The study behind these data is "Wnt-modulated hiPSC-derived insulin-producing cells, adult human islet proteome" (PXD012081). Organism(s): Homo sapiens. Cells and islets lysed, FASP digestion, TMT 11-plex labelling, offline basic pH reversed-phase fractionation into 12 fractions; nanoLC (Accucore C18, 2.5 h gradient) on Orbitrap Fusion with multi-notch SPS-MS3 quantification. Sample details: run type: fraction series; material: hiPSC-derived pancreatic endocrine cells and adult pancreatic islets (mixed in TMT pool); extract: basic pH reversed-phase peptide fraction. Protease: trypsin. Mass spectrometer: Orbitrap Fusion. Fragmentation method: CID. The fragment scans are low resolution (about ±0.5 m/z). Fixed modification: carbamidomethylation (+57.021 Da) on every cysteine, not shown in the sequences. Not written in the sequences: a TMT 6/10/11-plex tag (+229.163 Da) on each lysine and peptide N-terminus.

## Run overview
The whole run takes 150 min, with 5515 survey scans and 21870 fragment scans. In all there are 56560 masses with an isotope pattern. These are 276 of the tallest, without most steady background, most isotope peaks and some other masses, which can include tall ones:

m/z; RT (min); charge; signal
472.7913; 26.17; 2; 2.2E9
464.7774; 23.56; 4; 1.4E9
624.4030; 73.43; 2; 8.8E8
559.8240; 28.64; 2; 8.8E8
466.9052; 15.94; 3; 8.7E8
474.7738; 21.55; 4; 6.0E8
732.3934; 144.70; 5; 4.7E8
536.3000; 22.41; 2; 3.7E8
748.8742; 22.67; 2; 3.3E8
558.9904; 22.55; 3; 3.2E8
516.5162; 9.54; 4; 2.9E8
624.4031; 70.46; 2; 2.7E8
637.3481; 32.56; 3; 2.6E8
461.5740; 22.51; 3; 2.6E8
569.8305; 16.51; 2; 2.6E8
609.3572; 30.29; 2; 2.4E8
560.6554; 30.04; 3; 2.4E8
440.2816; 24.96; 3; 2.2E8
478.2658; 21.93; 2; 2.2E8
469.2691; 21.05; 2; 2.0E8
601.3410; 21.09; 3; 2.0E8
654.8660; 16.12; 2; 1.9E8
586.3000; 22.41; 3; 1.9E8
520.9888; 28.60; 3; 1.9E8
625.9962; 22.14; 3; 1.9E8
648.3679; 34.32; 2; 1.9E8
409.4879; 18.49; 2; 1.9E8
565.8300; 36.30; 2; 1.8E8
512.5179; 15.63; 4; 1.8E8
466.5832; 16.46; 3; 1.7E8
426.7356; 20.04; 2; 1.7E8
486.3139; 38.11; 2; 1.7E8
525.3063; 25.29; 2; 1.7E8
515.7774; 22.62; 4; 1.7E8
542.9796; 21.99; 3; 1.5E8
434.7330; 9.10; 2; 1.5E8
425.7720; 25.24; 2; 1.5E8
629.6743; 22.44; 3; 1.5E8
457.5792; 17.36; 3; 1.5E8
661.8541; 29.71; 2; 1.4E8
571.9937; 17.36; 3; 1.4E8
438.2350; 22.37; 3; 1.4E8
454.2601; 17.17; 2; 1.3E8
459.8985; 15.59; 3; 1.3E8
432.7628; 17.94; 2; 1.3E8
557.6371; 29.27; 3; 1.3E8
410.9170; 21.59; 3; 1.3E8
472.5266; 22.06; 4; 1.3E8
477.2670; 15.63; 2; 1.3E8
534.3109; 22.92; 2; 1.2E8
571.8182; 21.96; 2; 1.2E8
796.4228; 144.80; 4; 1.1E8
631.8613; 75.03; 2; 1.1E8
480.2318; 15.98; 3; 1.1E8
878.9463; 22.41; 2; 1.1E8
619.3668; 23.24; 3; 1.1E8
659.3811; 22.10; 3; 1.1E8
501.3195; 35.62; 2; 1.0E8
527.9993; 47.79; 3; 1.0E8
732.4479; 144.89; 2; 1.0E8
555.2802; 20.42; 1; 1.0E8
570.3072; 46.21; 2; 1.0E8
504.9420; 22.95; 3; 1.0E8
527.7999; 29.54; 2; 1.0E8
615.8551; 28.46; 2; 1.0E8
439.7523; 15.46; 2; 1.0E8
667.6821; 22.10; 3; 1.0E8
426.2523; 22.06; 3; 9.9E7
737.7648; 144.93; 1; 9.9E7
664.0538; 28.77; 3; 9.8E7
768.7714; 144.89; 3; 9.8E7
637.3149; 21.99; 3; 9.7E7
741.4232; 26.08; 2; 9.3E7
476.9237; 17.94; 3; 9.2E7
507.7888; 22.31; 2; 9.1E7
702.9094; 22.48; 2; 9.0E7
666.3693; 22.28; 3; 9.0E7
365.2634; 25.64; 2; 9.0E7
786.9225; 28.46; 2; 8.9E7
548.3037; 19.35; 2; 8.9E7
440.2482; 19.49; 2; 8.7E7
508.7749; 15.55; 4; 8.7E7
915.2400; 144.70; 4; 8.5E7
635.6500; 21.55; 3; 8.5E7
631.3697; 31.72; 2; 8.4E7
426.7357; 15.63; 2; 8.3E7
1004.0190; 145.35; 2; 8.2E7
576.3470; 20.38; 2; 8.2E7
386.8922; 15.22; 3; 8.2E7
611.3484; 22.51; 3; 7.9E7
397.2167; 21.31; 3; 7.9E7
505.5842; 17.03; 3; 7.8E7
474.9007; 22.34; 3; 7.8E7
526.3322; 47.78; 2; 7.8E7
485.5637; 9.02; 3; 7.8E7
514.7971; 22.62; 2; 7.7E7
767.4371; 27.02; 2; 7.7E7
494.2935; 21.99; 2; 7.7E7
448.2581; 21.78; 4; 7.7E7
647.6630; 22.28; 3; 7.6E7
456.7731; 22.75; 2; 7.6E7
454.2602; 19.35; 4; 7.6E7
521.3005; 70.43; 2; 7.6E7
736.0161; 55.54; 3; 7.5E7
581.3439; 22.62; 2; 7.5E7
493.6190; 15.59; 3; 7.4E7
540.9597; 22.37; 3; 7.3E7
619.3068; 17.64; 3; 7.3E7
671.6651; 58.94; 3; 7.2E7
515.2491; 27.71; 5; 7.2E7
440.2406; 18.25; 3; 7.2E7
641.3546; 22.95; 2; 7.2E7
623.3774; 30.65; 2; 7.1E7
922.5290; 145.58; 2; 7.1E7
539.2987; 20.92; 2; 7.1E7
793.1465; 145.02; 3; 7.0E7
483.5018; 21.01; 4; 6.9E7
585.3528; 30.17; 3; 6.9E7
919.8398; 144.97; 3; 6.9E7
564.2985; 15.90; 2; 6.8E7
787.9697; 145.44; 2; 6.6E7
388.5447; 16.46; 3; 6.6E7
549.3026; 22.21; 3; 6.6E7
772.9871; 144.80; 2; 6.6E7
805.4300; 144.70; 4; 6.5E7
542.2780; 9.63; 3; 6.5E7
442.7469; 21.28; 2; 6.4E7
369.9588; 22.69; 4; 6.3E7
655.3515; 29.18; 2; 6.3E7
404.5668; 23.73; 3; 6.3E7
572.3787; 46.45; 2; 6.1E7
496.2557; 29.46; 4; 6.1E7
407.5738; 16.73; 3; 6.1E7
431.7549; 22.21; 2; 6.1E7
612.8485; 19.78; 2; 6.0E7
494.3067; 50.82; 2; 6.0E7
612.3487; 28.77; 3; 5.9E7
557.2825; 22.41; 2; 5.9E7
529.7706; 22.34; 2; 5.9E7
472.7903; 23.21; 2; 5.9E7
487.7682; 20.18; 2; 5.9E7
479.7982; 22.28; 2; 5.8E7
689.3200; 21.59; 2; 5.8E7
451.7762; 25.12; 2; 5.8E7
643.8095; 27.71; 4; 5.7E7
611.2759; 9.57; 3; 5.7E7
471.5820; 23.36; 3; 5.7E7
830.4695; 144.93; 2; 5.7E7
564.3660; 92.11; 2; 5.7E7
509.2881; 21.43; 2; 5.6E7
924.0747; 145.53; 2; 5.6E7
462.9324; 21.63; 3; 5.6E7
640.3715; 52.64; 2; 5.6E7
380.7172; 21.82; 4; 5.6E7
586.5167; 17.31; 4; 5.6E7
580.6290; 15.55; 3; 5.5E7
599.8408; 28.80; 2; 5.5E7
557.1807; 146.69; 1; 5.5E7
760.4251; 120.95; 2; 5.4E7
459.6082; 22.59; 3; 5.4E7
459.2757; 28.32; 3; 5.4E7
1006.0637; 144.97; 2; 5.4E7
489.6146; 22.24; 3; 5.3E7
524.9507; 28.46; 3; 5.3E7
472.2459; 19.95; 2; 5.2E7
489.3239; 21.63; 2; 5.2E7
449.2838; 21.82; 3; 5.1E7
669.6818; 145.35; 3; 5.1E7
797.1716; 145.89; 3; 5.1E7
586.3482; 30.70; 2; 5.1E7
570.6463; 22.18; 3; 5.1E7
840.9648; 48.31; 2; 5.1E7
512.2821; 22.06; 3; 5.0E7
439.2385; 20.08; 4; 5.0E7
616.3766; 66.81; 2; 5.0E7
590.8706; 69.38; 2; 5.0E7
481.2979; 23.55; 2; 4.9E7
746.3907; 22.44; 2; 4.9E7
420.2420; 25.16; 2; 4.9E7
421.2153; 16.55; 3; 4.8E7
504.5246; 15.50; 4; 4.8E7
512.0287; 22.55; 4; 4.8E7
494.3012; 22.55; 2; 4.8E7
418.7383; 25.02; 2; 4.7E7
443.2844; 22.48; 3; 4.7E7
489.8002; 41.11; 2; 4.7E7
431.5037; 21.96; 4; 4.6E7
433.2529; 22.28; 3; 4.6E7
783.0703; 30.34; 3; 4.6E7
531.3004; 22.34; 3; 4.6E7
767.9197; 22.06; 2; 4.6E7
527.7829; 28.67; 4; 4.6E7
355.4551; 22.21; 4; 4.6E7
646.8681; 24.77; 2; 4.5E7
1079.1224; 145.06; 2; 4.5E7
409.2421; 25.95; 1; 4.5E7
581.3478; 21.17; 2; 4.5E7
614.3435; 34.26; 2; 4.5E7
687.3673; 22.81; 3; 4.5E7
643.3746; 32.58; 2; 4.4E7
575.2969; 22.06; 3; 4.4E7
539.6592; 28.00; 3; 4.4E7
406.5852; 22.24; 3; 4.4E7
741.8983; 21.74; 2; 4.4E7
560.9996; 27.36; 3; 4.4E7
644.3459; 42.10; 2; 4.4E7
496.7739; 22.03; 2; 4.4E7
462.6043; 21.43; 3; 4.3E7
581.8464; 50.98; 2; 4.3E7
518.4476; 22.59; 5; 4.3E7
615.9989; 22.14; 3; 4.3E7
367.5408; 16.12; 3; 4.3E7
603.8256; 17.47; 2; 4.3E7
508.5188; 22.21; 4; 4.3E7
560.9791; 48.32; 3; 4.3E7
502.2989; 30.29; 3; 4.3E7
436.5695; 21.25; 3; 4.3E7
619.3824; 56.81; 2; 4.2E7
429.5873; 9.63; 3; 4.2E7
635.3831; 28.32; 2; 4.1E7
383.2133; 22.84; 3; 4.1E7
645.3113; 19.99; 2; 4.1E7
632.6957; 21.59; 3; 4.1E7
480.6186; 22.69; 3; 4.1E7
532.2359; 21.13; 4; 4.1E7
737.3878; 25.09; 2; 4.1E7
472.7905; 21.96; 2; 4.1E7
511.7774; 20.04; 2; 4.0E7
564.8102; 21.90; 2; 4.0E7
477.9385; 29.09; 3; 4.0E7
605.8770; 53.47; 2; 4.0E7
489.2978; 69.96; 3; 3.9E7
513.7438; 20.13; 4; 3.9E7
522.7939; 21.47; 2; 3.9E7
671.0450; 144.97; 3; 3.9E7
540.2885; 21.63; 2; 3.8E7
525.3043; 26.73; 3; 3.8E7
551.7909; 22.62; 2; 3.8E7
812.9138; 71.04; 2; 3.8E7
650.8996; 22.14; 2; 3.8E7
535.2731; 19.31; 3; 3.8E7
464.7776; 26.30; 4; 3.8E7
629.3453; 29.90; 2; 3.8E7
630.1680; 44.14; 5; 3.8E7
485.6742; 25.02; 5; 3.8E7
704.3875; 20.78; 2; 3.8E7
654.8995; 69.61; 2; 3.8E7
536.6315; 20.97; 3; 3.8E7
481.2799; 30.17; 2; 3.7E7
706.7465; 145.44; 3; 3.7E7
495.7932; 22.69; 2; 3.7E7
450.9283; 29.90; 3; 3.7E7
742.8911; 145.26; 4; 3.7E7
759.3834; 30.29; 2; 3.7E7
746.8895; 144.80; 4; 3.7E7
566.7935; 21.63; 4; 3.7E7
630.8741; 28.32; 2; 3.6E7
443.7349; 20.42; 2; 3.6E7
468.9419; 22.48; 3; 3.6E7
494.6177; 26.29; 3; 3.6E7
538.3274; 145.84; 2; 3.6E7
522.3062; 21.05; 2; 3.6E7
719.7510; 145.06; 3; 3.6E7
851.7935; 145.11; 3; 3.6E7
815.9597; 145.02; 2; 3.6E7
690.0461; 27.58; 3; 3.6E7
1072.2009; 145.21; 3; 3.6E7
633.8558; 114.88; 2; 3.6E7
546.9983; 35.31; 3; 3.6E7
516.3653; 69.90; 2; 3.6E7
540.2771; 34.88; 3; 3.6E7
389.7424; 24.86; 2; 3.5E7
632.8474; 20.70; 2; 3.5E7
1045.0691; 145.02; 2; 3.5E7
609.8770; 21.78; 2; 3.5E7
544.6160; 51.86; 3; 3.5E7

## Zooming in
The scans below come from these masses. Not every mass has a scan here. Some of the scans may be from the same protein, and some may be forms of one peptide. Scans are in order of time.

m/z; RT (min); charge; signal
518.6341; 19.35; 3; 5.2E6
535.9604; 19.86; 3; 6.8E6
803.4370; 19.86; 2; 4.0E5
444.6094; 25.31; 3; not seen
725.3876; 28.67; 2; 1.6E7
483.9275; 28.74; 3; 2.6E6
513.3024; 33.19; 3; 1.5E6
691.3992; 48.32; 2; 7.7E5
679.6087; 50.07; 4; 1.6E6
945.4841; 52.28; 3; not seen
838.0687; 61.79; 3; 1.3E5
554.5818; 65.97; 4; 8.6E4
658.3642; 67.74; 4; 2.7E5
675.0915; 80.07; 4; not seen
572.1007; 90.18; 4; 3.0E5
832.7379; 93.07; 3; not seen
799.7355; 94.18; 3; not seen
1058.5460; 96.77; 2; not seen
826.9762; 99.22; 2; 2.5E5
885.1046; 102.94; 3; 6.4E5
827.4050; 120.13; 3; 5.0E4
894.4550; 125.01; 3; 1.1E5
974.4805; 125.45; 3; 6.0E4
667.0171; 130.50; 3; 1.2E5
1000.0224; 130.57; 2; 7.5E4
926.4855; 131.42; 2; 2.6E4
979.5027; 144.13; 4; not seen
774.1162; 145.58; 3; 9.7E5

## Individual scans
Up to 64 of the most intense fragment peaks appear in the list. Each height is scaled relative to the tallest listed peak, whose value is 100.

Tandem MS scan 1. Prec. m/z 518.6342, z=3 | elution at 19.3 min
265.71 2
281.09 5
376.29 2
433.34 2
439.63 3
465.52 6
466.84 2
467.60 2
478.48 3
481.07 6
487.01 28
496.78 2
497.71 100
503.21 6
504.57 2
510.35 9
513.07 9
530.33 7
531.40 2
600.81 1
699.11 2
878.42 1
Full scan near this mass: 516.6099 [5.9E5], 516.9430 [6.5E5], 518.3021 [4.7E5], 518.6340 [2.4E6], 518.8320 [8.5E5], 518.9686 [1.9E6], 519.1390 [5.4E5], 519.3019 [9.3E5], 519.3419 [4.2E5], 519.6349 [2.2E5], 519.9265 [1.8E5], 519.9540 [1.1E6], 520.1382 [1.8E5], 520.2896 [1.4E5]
Peptide candidates: {"RTYVGAM(+15.99)PGK": "99%"}
Fragment annotation:
  265.71 y3(2+)
  439.63 b6(2+)
  487.01 b2
  530.33 y3
  531.40 y3 iso1

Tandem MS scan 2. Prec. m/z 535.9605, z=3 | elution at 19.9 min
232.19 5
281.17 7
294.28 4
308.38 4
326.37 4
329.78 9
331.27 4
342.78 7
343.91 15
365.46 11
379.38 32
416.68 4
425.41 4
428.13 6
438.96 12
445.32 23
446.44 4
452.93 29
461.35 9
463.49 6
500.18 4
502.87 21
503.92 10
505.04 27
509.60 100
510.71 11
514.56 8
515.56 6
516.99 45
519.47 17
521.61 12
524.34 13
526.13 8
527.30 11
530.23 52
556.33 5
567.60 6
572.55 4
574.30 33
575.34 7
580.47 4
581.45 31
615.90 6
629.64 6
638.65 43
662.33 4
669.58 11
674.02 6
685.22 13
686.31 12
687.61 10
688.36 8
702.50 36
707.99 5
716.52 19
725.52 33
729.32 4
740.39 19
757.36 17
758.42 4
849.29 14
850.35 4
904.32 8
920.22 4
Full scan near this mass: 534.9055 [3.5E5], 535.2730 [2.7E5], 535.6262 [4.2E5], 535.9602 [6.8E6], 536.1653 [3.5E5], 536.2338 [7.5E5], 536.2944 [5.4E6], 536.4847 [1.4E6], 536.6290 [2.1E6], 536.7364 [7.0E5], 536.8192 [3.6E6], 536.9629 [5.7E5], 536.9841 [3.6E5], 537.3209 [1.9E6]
Peptide candidates: {"RAASAAFQENVGR": "99%"}
Fragment annotation:
  232.19 y2
  331.27 y3
  343.91 b5(2+)
  379.38 b6(2+)
  425.41 y7(2+)
  445.32 y4
  446.44 y4 iso1
  452.93 b7(2+)
  516.99 b8(2+)
  530.23 precursor-H2O(3+)
  556.33 y5-H2O
  574.30 y5
  581.45 b9(2+)
  638.65 b10(2+)
  702.50 y6
  716.52 b12(2+)
  757.36 b6
  758.42 b6 iso1
  849.29 y7
  850.35 y7 iso1

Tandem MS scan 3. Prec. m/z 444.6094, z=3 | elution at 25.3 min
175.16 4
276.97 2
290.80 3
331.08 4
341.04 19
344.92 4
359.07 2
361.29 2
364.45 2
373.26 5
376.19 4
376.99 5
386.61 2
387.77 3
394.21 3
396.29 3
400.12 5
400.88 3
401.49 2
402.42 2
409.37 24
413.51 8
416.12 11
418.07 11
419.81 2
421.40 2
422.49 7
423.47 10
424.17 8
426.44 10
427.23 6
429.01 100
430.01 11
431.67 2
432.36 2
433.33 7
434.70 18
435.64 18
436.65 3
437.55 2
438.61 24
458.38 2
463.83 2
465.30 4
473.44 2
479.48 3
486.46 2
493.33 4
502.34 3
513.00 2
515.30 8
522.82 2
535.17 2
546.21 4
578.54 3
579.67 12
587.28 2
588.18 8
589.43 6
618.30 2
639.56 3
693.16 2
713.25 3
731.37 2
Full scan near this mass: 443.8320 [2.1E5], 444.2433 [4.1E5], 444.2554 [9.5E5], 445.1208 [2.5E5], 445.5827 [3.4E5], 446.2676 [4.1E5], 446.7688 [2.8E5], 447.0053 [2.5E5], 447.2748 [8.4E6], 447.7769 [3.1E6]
Peptide candidates: {"GHGVLHTLIR": "98%"}
Fragment annotation:
  175.16 y1
  396.29 a2
  416.12 b6(2+)
  424.17 b2
  426.44 y7(2+)
  438.61 precursor-H2O(3+)
  502.34 y4
  579.67 b9(2+)

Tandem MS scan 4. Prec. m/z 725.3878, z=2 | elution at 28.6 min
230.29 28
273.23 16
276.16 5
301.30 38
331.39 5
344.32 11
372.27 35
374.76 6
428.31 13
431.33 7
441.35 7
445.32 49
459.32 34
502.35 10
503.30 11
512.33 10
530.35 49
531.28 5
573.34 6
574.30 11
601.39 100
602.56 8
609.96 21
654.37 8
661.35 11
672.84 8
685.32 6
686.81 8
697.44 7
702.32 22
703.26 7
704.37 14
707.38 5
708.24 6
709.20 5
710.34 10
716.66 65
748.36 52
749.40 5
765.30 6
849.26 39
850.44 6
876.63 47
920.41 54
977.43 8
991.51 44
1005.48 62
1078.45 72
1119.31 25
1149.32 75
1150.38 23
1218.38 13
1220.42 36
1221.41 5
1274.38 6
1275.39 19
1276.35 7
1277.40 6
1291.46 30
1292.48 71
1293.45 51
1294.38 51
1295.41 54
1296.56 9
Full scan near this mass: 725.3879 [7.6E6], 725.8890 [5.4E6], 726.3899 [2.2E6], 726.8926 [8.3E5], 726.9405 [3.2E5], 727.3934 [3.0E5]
Compared with scan 2, this peptide measures about 156.10 Da lighter. Shared peaks include scan 2's y3, y4, y5, y6 and y7. Shifted by that mass: scan 2's b6 to 601.39 (b5 here).
Peptide candidates: {"AASAAFQENVGR": "99%"}
Fragment annotation:
  273.23 a1
  301.30 b1
  331.39 y3
  344.32 a2
  372.27 b2
  428.31 y4-NH3
  431.33 a3
  441.35 b3-H2O
  445.32 y4
  459.32 b3
  502.35 a4
  512.33 b4-H2O
  530.35 b4
  531.28 b4 iso1
  573.34 a5
  574.30 y5
  601.39 b5
  602.56 b5 iso1
  685.32 y6-NH3
  702.32 y6
  703.26 y6 iso1
  716.66 precursor-H2O(2+)
  748.36 b6
  749.40 b6 iso1
  849.26 y7
  850.44 y7 iso1
  876.63 b7
  920.41 y8
  977.43 a8
  991.51 y9
  1005.48 b8
  1078.45 y10
  1119.31 b9
  1149.32 y11
  1150.38 y11 iso1
  1218.38 b10

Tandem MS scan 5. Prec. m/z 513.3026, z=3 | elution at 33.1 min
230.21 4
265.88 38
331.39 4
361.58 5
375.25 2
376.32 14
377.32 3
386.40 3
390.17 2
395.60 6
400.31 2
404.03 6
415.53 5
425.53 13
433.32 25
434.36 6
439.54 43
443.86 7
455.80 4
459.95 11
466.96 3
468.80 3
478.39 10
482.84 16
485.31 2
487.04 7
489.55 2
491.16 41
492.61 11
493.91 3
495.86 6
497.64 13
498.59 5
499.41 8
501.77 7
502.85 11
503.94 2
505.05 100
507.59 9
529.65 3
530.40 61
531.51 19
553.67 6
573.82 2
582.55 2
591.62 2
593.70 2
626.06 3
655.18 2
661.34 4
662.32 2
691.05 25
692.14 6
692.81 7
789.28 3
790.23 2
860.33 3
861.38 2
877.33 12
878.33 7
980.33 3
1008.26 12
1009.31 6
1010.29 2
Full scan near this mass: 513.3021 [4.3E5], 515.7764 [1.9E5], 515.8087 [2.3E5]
Relative to scan 1, the neutral mass is about 15.99 Da lighter. The peaks in common include scan 1's b6(2+), y3 and y3(2+).
Peptide candidates: {"RTYVGAMPGK": "99%"}
Fragment annotation:
  265.88 y3(2+)
  376.32 y1
  377.32 y1 iso1
  433.32 y2
  434.36 y2 iso1
  439.54 b6(2+)
  505.05 b7(2+)
  507.59 precursor-H2O(3+)
  530.40 y3
  531.51 y3 iso1
  661.34 y4
  662.32 y4 iso1
  877.33 b6
  878.33 b6 iso1
  1008.26 b7
  1009.31 b7 iso1

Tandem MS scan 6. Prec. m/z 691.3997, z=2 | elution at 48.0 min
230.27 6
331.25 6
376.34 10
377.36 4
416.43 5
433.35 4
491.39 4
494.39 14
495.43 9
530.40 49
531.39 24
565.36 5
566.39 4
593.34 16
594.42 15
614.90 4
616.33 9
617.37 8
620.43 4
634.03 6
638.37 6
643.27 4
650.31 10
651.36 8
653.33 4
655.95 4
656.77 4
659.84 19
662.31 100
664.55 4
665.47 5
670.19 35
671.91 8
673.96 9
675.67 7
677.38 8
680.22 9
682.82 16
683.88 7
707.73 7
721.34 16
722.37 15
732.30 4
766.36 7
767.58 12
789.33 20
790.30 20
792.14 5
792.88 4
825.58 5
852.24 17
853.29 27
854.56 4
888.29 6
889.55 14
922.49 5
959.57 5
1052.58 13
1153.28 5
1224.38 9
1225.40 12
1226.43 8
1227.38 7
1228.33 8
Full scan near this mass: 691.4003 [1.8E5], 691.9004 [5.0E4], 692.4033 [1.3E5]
Relative to scan 5, the neutral mass is about 156.10 Da lighter. Recurring here: scan 5's y1, y2 and y3. Moved by the same mass: that scan's b6 to 721.34 (b5 here), b7 to 852.24 (b6 here).
Peptide candidates: {"TYVGAMPGK": "99%"}
Fragment annotation:
  376.34 y1
  433.35 y2
  494.39 b2
  530.40 y3
  565.36 a3
  593.34 b3
  650.31 b4
  721.34 b5
  732.30 y5
  789.33 y6
  852.24 b6

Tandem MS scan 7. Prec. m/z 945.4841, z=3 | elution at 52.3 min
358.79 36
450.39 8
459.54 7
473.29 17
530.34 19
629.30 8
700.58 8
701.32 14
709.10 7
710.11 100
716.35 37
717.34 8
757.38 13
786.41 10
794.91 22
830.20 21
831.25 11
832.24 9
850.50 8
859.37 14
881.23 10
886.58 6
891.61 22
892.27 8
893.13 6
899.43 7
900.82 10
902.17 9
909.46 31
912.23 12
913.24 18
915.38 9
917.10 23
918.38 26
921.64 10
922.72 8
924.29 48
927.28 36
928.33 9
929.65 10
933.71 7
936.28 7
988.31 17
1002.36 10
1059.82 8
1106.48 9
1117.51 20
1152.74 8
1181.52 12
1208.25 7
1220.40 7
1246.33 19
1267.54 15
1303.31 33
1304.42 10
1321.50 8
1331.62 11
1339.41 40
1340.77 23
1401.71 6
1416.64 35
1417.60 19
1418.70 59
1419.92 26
Peptide candidates: {"ATQWNSAEEGLPTNSTSDSRPK": "99%"}
Fragment annotation:
  358.79 y4(2+) or b4(2+)
  473.29 y2
  530.34 b3 or y13(3+)
  629.30 y3
  709.10 b11(2+)
  710.11 y11(2+)
  716.35 y4 or b4
  757.38 b12(2+) or y12-H2O(2+)
  794.91 y13(2+)
  830.20 b5
  850.50 y14-H2O(2+)
  859.37 y14(2+)
  918.38 y6
  924.29 y15(2+)
  988.31 b7
  1002.36 b17(2+) or y7-NH3
  1106.48 y8
  1117.51 b8
  1181.52 b20(2+)
  1220.40 y9
  1246.33 b9
  1267.54 y21(2+)
  1303.31 b10
  1304.42 b10 iso1
  1321.50 y10
  1401.71 y11-NH3
  1416.64 b11
  1417.60 b11 iso1
  1418.70 y11

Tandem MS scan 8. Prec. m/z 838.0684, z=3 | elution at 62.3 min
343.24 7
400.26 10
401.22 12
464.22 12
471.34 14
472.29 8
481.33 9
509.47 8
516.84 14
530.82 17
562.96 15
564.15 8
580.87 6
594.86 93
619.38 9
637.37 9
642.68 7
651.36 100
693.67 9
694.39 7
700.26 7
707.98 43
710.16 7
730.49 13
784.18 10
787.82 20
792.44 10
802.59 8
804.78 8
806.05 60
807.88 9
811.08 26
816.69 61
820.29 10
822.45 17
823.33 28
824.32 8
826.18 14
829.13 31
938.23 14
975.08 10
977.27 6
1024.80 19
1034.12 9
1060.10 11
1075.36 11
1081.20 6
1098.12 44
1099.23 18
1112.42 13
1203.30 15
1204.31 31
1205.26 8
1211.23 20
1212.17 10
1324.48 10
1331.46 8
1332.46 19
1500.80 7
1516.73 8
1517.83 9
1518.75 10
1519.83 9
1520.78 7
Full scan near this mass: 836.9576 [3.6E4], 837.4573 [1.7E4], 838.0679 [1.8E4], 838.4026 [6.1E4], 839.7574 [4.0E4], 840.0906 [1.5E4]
Peptide candidates: {"AFHDM(+15.99)GGVQLICNNM(+15.99)VTSTR": "99%"}
Fragment annotation:
  464.22 y4
  481.33 b7(2+)
  530.82 b8(2+)
  562.96 y5
  594.86 b9(2+)
  651.36 b10(2+)
  700.26 b4
  707.98 b11(2+)
  710.16 y6
  787.82 b12(2+)
  804.78 y14(2+)
  806.05 y7-H2O
  829.13 b5-H2O
  938.23 y8
  975.08 b15(2+)
  1024.80 b16(2+)
  1060.10 b8
  1075.36 b17(2+)
  1081.20 y9-NH3
  1098.12 y9
  1099.23 y9 iso1
  1211.23 y10
  1212.17 y10 iso1
  1324.48 y11

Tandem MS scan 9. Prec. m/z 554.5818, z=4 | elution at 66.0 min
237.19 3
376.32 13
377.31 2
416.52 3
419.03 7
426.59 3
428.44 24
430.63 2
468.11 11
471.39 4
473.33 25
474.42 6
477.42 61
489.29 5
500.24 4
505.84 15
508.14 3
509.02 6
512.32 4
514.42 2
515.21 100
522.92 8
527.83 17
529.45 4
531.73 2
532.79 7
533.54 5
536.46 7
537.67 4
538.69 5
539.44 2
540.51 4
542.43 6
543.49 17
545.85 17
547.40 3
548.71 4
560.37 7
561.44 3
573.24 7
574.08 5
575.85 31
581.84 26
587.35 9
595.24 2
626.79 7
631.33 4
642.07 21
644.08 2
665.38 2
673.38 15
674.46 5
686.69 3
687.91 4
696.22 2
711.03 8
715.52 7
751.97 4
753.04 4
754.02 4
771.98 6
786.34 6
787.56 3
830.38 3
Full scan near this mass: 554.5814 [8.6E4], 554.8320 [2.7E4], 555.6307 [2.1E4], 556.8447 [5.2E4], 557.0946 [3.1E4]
Peptide candidates: {"VSKEQDHFLISPK": "99%"}
Fragment annotation:
  376.32 y1
  377.31 y1 iso1
  428.44 b7(3+)
  473.33 y2
  474.42 y2 iso1
  477.42 b8(3+)
  515.21 b9(3+)
  543.49 y3-NH3
  560.37 y3
  561.44 y3 iso1
  575.85 b11-H2O(3+)
  581.84 b11(3+)
  642.07 b7(2+)
  673.38 y4
  674.46 y4 iso1

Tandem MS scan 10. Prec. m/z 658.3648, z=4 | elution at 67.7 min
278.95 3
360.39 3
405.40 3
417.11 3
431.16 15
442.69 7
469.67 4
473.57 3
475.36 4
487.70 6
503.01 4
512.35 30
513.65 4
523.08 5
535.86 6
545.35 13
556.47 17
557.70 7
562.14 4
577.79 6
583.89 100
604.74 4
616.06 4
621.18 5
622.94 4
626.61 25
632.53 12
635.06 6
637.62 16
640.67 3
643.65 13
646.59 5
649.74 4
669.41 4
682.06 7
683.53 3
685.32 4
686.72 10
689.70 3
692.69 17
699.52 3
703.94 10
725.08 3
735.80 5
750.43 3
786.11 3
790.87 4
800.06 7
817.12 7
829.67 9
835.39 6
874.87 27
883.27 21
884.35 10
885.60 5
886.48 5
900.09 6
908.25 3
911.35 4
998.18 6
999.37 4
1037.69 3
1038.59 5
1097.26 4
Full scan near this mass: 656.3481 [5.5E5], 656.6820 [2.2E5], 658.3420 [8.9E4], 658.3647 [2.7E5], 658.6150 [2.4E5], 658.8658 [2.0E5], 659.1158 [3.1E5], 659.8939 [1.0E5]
Peptide candidates: {"ALVLPHIASHHQVDPTEPVGGAR": "99%"}
Fragment annotation:
  360.39 y4
  431.16 b6(2+)
  512.35 b12(3+)
  545.35 b13(3+)
  556.47 y6
  626.61 b4
  682.06 y13(2+)
  692.69 b17(3+)
  817.12 b13(2+)
  829.67 y16(2+)
  874.87 b14(2+)
  883.27 y9
  884.35 y9 iso1

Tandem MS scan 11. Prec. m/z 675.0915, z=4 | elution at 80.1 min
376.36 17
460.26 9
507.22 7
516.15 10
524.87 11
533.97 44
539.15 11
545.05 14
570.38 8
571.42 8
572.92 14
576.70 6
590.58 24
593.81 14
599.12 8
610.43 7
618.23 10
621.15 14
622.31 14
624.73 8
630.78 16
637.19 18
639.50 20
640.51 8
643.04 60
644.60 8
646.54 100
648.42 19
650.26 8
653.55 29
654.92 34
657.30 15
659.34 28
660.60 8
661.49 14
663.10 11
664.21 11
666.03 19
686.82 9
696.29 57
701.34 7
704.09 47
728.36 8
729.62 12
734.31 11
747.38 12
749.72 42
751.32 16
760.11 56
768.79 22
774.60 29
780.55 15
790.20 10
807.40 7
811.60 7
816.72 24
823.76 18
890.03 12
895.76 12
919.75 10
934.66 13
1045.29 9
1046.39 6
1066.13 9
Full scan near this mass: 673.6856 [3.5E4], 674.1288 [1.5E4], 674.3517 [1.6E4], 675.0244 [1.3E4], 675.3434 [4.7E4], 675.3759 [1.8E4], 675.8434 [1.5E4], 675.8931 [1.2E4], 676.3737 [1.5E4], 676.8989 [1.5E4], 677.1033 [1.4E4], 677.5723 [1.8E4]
Peptide candidates: {"SESQEEM(+15.99)LQVFNVETHTSK": "99%"}
Fragment annotation:
  376.36 y1
  507.22 y11(3+)
  533.97 b7(2+)
  572.92 y8(2+)
  646.54 y9(2+)
  661.49 b4
  696.29 y10(2+)
  701.34 y4
  704.09 b10(2+)
  760.11 y11(2+)
  790.20 b5
  807.40 y12-H2O(2+)
  816.72 y12(2+)
  890.03 y13(2+)

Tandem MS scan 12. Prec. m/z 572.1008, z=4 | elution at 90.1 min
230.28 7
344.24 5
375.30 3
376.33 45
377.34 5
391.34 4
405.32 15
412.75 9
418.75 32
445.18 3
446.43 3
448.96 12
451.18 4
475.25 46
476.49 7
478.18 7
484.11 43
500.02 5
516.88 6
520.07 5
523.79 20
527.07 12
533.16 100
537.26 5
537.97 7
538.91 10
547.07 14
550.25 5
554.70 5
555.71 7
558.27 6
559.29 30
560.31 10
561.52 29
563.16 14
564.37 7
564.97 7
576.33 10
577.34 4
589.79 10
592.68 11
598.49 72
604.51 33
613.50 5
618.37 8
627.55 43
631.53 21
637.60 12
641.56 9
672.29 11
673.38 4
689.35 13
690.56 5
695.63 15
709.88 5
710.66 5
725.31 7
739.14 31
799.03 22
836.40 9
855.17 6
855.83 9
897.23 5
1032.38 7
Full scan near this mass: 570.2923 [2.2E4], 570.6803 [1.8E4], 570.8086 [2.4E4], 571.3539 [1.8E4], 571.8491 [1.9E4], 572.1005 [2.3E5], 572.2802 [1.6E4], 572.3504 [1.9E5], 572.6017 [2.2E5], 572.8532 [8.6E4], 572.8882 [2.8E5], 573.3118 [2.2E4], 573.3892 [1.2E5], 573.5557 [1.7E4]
Peptide candidates: {"EAEIHSKPVFITVK": "99%"}
Fragment annotation:
  376.33 y1
  377.34 y1 iso1
  405.32 b5(2+)
  418.75 b7(3+) or y5(2+)
  448.96 b6(2+)
  475.25 y2
  484.11 b9(3+)
  516.88 y7(2+)
  533.16 b10(3+)
  538.91 y10(3+)
  558.27 y3-H2O
  559.29 b3
  560.31 b3 iso1
  576.33 y3
  577.34 y3 iso1
  604.51 b12(3+)
  618.37 b7-H2O(2+)
  627.55 b7(2+)
  672.29 b4
  673.38 b4 iso1
  689.35 y4
  695.63 y8(2+)
  725.31 b9(2+)
  739.14 y9(2+)
  799.03 b10(2+)
  836.40 y5
  855.83 b11(2+)

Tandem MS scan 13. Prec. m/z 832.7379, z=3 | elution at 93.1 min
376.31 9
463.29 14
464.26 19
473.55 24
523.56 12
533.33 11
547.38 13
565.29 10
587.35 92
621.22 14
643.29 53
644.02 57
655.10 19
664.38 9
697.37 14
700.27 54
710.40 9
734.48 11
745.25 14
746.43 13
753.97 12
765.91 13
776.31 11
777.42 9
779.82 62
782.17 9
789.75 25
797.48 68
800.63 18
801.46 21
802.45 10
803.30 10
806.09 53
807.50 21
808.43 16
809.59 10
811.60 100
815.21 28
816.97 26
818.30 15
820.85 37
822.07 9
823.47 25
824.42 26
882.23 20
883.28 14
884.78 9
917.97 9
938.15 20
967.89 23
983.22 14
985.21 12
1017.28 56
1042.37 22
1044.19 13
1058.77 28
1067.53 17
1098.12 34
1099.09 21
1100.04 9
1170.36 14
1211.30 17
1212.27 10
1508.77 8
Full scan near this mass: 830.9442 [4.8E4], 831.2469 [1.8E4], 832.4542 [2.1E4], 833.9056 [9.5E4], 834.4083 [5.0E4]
Relative to scan 8, the neutral mass is about 15.99 Da lighter. Recurring here: that scan's y6, y8, y9 and y10. Shifted by that mass, divided by the ion's charge: scan 8's b8 to 1044.19, b10(2+) to 643.29, b12(2+) to 779.82, b16(2+) to 1017.28, b17(2+) to 1067.53.
Peptide candidates: {"AFHDMGGVQLICNNM(+15.99)VTSTR": "99%"}
Fragment annotation:
  643.29 b10(2+)
  700.27 b4 or b11(2+)
  710.40 y6
  776.31 y13(2+)
  779.82 b12(2+)
  803.30 a5
  824.42 y7 or y15-H2O(2+)
  884.78 b14-H2O(2+)
  938.15 y8
  1017.28 b16(2+)
  1044.19 b8
  1067.53 b17(2+)
  1098.12 y9
  1099.09 y9 iso1
  1211.30 y10
  1212.27 y10 iso1

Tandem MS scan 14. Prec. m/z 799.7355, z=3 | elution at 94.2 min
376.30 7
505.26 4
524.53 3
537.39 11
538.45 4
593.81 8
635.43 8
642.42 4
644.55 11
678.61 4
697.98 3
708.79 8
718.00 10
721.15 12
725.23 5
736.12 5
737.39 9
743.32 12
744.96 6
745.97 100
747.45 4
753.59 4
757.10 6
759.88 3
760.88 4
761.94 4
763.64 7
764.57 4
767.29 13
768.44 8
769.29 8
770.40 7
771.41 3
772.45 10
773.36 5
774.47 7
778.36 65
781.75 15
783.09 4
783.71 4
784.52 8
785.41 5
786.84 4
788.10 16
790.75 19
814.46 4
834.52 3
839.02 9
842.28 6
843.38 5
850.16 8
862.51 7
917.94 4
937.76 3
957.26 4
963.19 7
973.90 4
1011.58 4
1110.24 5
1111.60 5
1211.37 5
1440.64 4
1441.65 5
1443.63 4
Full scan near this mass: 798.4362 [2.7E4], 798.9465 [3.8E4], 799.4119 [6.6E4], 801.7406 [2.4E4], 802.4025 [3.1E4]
Peptide candidates: {"RLTPSCEITFIESEEGSGR": "99%"}
Fragment annotation:
  505.26 y5
  537.39 b7(2+)
  593.81 b8(2+)
  635.43 b9-H2O(2+)
  644.55 b9(2+)
  718.00 b10(2+)
  721.15 y7
  767.29 b5-NH3
  768.44 b5-NH3 iso1
  774.47 b11(2+)
  784.52 b5
  785.41 b5 iso1
  839.02 b12(2+)
  850.16 y8
  963.19 y9
  1011.58 b15(2+)
  1110.24 y10
  1211.37 y11

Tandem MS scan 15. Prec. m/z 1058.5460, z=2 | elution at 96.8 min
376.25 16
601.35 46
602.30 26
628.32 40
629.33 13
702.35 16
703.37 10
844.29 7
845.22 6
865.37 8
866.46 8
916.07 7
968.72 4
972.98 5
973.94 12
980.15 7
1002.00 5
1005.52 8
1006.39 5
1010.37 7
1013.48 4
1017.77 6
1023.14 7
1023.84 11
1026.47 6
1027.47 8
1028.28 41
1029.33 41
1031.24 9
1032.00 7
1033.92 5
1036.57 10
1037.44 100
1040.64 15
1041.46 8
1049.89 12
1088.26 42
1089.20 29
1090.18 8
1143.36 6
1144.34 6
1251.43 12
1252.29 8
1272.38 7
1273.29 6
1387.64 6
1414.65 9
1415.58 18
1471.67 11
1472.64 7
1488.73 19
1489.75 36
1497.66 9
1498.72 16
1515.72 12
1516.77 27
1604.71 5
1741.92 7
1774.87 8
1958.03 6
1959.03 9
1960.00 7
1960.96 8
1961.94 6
Peptide candidates: {"LGLDSEEDYYTPQK": "99%"}
Fragment annotation:
  376.25 y1
  601.35 y3
  628.32 b4
  629.33 b4 iso1
  702.35 y4
  844.29 b6
  865.37 y5
  1010.37 y6-H2O
  1028.28 y6
  1088.26 b8
  1089.20 b8 iso1
  1143.36 y7
  1251.43 b9
  1252.29 b9 iso1
  1414.65 b10
  1471.67 y10-NH3
  1472.64 y10-NH3 iso1
  1488.73 y10
  1497.66 b11-H2O
  1515.72 b11

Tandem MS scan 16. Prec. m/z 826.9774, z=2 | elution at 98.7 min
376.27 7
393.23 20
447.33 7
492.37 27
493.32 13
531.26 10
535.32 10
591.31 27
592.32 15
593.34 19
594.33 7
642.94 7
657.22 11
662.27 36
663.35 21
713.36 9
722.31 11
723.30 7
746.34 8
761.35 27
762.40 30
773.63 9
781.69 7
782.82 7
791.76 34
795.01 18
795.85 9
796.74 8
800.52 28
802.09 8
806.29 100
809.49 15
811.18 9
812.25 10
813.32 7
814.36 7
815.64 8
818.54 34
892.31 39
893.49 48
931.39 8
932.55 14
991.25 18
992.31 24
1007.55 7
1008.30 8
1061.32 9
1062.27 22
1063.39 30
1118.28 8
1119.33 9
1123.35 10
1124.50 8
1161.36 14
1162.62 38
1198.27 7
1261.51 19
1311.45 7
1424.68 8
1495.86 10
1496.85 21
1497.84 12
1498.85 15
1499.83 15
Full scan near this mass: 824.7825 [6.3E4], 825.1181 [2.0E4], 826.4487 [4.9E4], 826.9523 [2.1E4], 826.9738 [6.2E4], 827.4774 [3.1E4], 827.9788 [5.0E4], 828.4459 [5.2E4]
Peptide candidates: {"YVVAVGLECGK": "99%"}
Fragment annotation:
  376.27 y1
  393.23 b1
  492.37 b2
  591.31 b3
  593.34 y3
  594.33 y3 iso1
  662.27 b4
  722.31 y4
  761.35 b5
  800.52 b6-H2O
  892.31 y6
  931.39 b7
  991.25 y7
  1062.27 y8
  1161.36 y9

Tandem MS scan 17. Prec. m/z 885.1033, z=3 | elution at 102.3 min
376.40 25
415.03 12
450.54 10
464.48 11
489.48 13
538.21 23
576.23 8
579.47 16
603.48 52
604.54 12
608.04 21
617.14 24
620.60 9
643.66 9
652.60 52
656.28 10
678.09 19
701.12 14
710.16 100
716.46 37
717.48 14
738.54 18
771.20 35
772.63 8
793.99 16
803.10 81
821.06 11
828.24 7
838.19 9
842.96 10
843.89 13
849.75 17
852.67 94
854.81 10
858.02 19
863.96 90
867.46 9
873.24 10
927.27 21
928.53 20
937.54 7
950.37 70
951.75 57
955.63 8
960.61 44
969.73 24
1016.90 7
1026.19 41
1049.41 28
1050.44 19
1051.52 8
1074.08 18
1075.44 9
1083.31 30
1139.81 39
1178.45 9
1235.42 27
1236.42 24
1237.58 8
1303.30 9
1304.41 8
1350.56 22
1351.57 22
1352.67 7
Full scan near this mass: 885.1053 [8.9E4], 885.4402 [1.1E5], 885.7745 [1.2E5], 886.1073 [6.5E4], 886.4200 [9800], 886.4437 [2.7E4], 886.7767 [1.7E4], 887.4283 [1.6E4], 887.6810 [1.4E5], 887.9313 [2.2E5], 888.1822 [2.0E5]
Peptide candidates: unassigned

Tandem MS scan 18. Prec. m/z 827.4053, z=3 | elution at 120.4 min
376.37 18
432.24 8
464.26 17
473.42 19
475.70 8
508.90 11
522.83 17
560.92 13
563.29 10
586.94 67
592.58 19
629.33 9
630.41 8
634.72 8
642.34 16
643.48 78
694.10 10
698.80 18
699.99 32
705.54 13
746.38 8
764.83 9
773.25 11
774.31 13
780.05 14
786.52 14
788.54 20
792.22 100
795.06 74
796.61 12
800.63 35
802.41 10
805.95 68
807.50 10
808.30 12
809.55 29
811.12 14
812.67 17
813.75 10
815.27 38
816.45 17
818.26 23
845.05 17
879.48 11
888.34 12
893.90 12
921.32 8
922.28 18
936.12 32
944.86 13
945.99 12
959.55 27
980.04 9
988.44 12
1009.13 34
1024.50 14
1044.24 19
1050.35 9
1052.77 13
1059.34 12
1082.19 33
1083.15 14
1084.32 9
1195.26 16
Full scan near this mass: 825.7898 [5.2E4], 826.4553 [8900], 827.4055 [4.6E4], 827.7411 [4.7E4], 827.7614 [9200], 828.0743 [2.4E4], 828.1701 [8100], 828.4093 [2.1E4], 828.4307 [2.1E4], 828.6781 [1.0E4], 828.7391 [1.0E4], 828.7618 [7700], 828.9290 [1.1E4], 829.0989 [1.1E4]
Against scan 13, this peptide measures about 16.00 Da lighter. The peaks in common include that scan's b8, b10(2+) and b12(2+). Shifted by that mass, divided by the ion's charge: scan 13's b16(2+) to 1009.13, b17(2+) to 1059.34, y6 to 694.10, y8 to 922.28, y9 to 1082.19.
Peptide candidates: {"AFHDMGGVQLICNNMVTSTR": "99%"}
Fragment annotation:
  522.83 b8(2+)
  586.94 b9(2+)
  643.48 b10(2+)
  694.10 y6
  699.99 b11(2+) or b4
  780.05 b12(2+)
  796.61 y14(2+)
  808.30 y7
  888.34 b6
  893.90 b14(2+)
  922.28 y8
  959.55 b15(2+)
  1009.13 b16(2+)
  1044.24 b8
  1059.34 b17(2+)
  1082.19 y9
  1083.15 y9 iso1
  1195.26 y10

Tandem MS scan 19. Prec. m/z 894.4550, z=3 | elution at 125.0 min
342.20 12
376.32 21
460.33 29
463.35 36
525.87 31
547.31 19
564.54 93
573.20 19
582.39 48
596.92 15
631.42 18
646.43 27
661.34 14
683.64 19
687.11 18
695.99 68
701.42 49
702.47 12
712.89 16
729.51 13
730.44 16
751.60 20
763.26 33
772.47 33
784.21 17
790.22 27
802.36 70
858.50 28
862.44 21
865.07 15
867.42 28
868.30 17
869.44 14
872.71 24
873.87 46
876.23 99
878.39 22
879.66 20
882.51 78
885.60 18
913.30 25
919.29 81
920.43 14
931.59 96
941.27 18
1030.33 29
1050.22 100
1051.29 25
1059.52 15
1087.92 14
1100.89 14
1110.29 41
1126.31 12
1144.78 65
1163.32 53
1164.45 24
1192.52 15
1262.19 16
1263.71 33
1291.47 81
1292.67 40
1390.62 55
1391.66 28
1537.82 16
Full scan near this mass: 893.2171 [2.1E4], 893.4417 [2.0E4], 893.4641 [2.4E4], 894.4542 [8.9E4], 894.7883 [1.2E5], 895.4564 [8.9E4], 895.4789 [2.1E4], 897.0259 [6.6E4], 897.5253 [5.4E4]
Relative to scan 11, the neutral mass is about 15.99 Da lighter. Recurring here: scan 11's b4, b5, y1 and y4.
Peptide candidates: {"SESQEEMLQVFNVETHTSK": "99%"}
Fragment annotation:
  376.32 y1
  460.33 b6(2+)
  463.35 y2
  547.31 y3-NH3
  564.54 y3
  631.42 y14(3+)
  646.43 y9(2+) or b9(2+)
  661.34 b4
  695.99 y10(2+) or b10(2+)
  701.42 y4
  702.47 y4 iso1
  790.22 b5
  802.36 y5
  876.23 b13(2+)
  913.30 y6-H2O
  919.29 b6
  920.43 b6 iso1
  931.59 y6
  1030.33 y7
  1050.22 b7
  1051.29 b7 iso1
  1059.52 b16(2+)
  1100.89 b17-H2O(2+)
  1110.29 b17(2+)
  1163.32 b8
  1164.45 b8 iso1
  1291.47 b9 or y9
  1390.62 y10 or b10
  1537.82 b11

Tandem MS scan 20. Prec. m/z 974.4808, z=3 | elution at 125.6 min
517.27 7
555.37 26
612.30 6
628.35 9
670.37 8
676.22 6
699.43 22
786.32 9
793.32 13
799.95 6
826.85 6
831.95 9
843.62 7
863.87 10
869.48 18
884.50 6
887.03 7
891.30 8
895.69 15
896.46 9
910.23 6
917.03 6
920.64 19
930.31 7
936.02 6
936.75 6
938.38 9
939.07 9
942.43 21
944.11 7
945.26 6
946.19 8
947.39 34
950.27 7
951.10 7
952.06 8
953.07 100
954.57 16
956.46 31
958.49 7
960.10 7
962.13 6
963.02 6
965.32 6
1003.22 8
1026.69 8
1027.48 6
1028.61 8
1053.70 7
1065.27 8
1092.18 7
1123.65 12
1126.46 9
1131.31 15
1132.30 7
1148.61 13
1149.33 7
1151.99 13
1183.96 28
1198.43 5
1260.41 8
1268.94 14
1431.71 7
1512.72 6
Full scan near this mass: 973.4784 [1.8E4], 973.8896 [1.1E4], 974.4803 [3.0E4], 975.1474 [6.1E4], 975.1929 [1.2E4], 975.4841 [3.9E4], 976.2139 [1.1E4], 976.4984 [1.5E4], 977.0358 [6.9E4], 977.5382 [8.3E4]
Peptide candidates: {"AM(+15.99)IDSGASGNFIDHEYVAQN(+0.98)GIPLR": "98%"}
Fragment annotation:
  555.37 y5
  670.37 y6
  676.22 b4
  699.43 y12(2+)
  869.48 y8
  891.30 b7
  895.69 b15(2+)
  944.11 y16(2+)
  1123.65 y21(2+)
  1126.46 b19(2+)
  1183.96 b20(2+)
  1260.41 y11 or b22-H2O(2+)
  1268.94 b22(2+)
  1512.72 y13

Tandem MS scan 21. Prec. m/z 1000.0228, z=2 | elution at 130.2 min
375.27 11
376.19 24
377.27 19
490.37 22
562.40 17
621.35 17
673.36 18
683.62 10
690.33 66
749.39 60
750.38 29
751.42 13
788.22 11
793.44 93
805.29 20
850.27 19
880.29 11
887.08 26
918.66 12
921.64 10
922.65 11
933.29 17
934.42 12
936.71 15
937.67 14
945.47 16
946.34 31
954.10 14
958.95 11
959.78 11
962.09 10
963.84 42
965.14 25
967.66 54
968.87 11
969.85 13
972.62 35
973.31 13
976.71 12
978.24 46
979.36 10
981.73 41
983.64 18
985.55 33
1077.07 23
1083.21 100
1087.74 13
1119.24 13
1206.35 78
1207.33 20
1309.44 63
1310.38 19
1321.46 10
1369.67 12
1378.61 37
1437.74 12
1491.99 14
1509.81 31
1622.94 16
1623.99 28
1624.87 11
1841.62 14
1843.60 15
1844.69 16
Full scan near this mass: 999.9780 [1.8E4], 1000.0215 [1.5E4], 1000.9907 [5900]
Peptide candidates: {"FIMGDSSVQDQWK": "99%"}
Fragment annotation:
  376.19 y1
  490.37 b2
  562.40 y2
  621.35 b3
  673.36 y3-NH3
  690.33 y3
  793.44 b5
  805.29 y4
  880.29 b6
  933.29 y5
  934.42 y5 iso1
  1206.35 y8
  1207.33 y8 iso1
  1309.44 b10
  1310.38 b10 iso1
  1321.46 y9
  1378.61 y10
  1437.74 b11
  1509.81 y11
  1622.94 y12

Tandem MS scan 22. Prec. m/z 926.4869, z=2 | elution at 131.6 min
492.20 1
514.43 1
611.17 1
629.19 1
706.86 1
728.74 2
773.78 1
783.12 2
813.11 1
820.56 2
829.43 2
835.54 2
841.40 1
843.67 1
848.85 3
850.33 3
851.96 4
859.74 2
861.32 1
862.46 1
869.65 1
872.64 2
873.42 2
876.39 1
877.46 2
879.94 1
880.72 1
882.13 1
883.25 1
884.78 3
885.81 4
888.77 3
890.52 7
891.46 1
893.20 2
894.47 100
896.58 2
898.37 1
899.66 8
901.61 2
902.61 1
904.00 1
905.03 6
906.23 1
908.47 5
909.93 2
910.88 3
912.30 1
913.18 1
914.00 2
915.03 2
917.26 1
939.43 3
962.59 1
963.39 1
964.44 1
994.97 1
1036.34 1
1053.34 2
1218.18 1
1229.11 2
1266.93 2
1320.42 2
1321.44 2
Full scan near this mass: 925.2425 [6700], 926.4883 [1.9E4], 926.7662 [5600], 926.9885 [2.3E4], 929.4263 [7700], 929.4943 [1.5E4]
Peptide candidates: {"DFCM(+15.99)NPQTVLLLR": "90%"}
Fragment annotation:
  939.43 y8

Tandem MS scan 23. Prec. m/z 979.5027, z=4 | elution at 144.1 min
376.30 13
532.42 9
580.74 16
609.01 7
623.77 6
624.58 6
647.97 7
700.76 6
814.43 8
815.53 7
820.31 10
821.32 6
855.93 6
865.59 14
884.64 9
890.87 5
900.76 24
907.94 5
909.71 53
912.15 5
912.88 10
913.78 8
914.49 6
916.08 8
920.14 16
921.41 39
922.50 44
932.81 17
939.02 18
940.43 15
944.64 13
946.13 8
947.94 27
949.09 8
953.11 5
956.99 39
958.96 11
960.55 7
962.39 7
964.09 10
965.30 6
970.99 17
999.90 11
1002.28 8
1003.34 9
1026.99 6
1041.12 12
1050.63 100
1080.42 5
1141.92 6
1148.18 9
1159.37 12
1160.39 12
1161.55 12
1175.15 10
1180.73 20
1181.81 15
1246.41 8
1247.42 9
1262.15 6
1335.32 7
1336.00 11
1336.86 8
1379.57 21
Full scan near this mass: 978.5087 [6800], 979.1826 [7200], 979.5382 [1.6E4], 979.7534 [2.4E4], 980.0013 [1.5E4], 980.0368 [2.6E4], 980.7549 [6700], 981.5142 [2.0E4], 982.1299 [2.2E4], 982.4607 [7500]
Peptide candidates: {"KLNSEYSM(+15.99)AETLVGTPYYM(+15.99)SPELCQGVK": "90%"}
Fragment annotation:
  376.30 y1
  532.42 y3
  623.77 y9(2+)
  820.31 y5
  821.32 y5 iso1
  884.64 b4-NH3
  921.41 b12(2+)
  970.99 b13(2+)
  999.90 b14(2+)
  1041.12 b15-H2O(2+)
  1335.32 b19(2+)

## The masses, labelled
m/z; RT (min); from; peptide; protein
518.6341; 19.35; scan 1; RTYVGAM(+15.99)PGK; LONP1
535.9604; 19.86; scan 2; RAASAAFQENVGR; TBCD
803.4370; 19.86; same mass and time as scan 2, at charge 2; RAASAAFQENVGR; TBCD
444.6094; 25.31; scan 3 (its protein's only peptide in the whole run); GHGVLHTLIR; DCAF11 (rests on one peptide)
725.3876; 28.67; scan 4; AASAAFQENVGR; TBCD
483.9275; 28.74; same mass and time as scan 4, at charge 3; AASAAFQENVGR; TBCD
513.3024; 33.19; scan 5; RTYVGAMPGK; LONP1
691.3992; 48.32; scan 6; TYVGAMPGK; LONP1
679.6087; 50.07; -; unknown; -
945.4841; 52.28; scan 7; ATQWNSAEEGLPTNSTSDSRPK; PIKFYVE
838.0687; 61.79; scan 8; AFHDM(+15.99)GGVQLICNNM(+15.99)VTSTR; BIRC6
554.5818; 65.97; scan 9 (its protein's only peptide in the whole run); VSKEQDHFLISPK; ADD2 (rests on one peptide)
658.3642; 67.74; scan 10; ALVLPHIASHHQVDPTEPVGGAR; PEG10
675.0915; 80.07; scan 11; SESQEEM(+15.99)LQVFNVETHTSK; HEATR1
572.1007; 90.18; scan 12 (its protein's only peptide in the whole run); EAEIHSKPVFITVK; PTGFRN (rests on one peptide)
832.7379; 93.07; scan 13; AFHDMGGVQLICNNM(+15.99)VTSTR; BIRC6
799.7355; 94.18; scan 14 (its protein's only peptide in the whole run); RLTPSCEITFIESEEGSGR; GCK (rests on one peptide)
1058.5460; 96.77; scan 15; LGLDSEEDYYTPQK; NEK9
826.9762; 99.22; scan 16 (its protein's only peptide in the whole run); YVVAVGLECGK; ELP2 (rests on one peptide)
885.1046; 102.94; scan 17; unknown; -
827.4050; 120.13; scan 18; AFHDMGGVQLICNNMVTSTR; BIRC6
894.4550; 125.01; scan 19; SESQEEMLQVFNVETHTSK; HEATR1
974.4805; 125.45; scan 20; AM(+15.99)IDSGASGNFIDHEYVAQN(+0.98)GIPLR; PEG10
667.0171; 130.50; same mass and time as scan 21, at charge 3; FIMGDSSVQDQWK; PTPN1
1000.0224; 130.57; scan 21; FIMGDSSVQDQWK; PTPN1
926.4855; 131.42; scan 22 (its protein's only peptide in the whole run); DFCM(+15.99)NPQTVLLLR; TMEM127 (rests on one peptide)
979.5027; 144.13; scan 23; KLNSEYSM(+15.99)AETLVGTPYYM(+15.99)SPELCQGVK; NEK9
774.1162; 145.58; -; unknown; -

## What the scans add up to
- Scans 1, 5 and 6: 2 peptides of Lon protease homolog, mitochondrial (LONP1, P36776). These scans cover residues 563-572 of its 959 residues.
- Scans 2 and 4: 2 peptides of Tubulin-specific chaperone D (TBCD, Q9BTW9). These scans cover residues 508-520 of its 1192 residues.
- Scans 10 and 20: 2 peptides of Retrotransposon-derived protein PEG10 (PEG10, Q86TG7). These scans cover residues 256-278 and 367-391 of its 708 residues.
- Scans 15 and 23: 2 peptides of Serine/threonine-protein kinase Nek9 (NEK9, Q8TD19). These scans cover residues 200-227 and 512-525 of its 979 residues.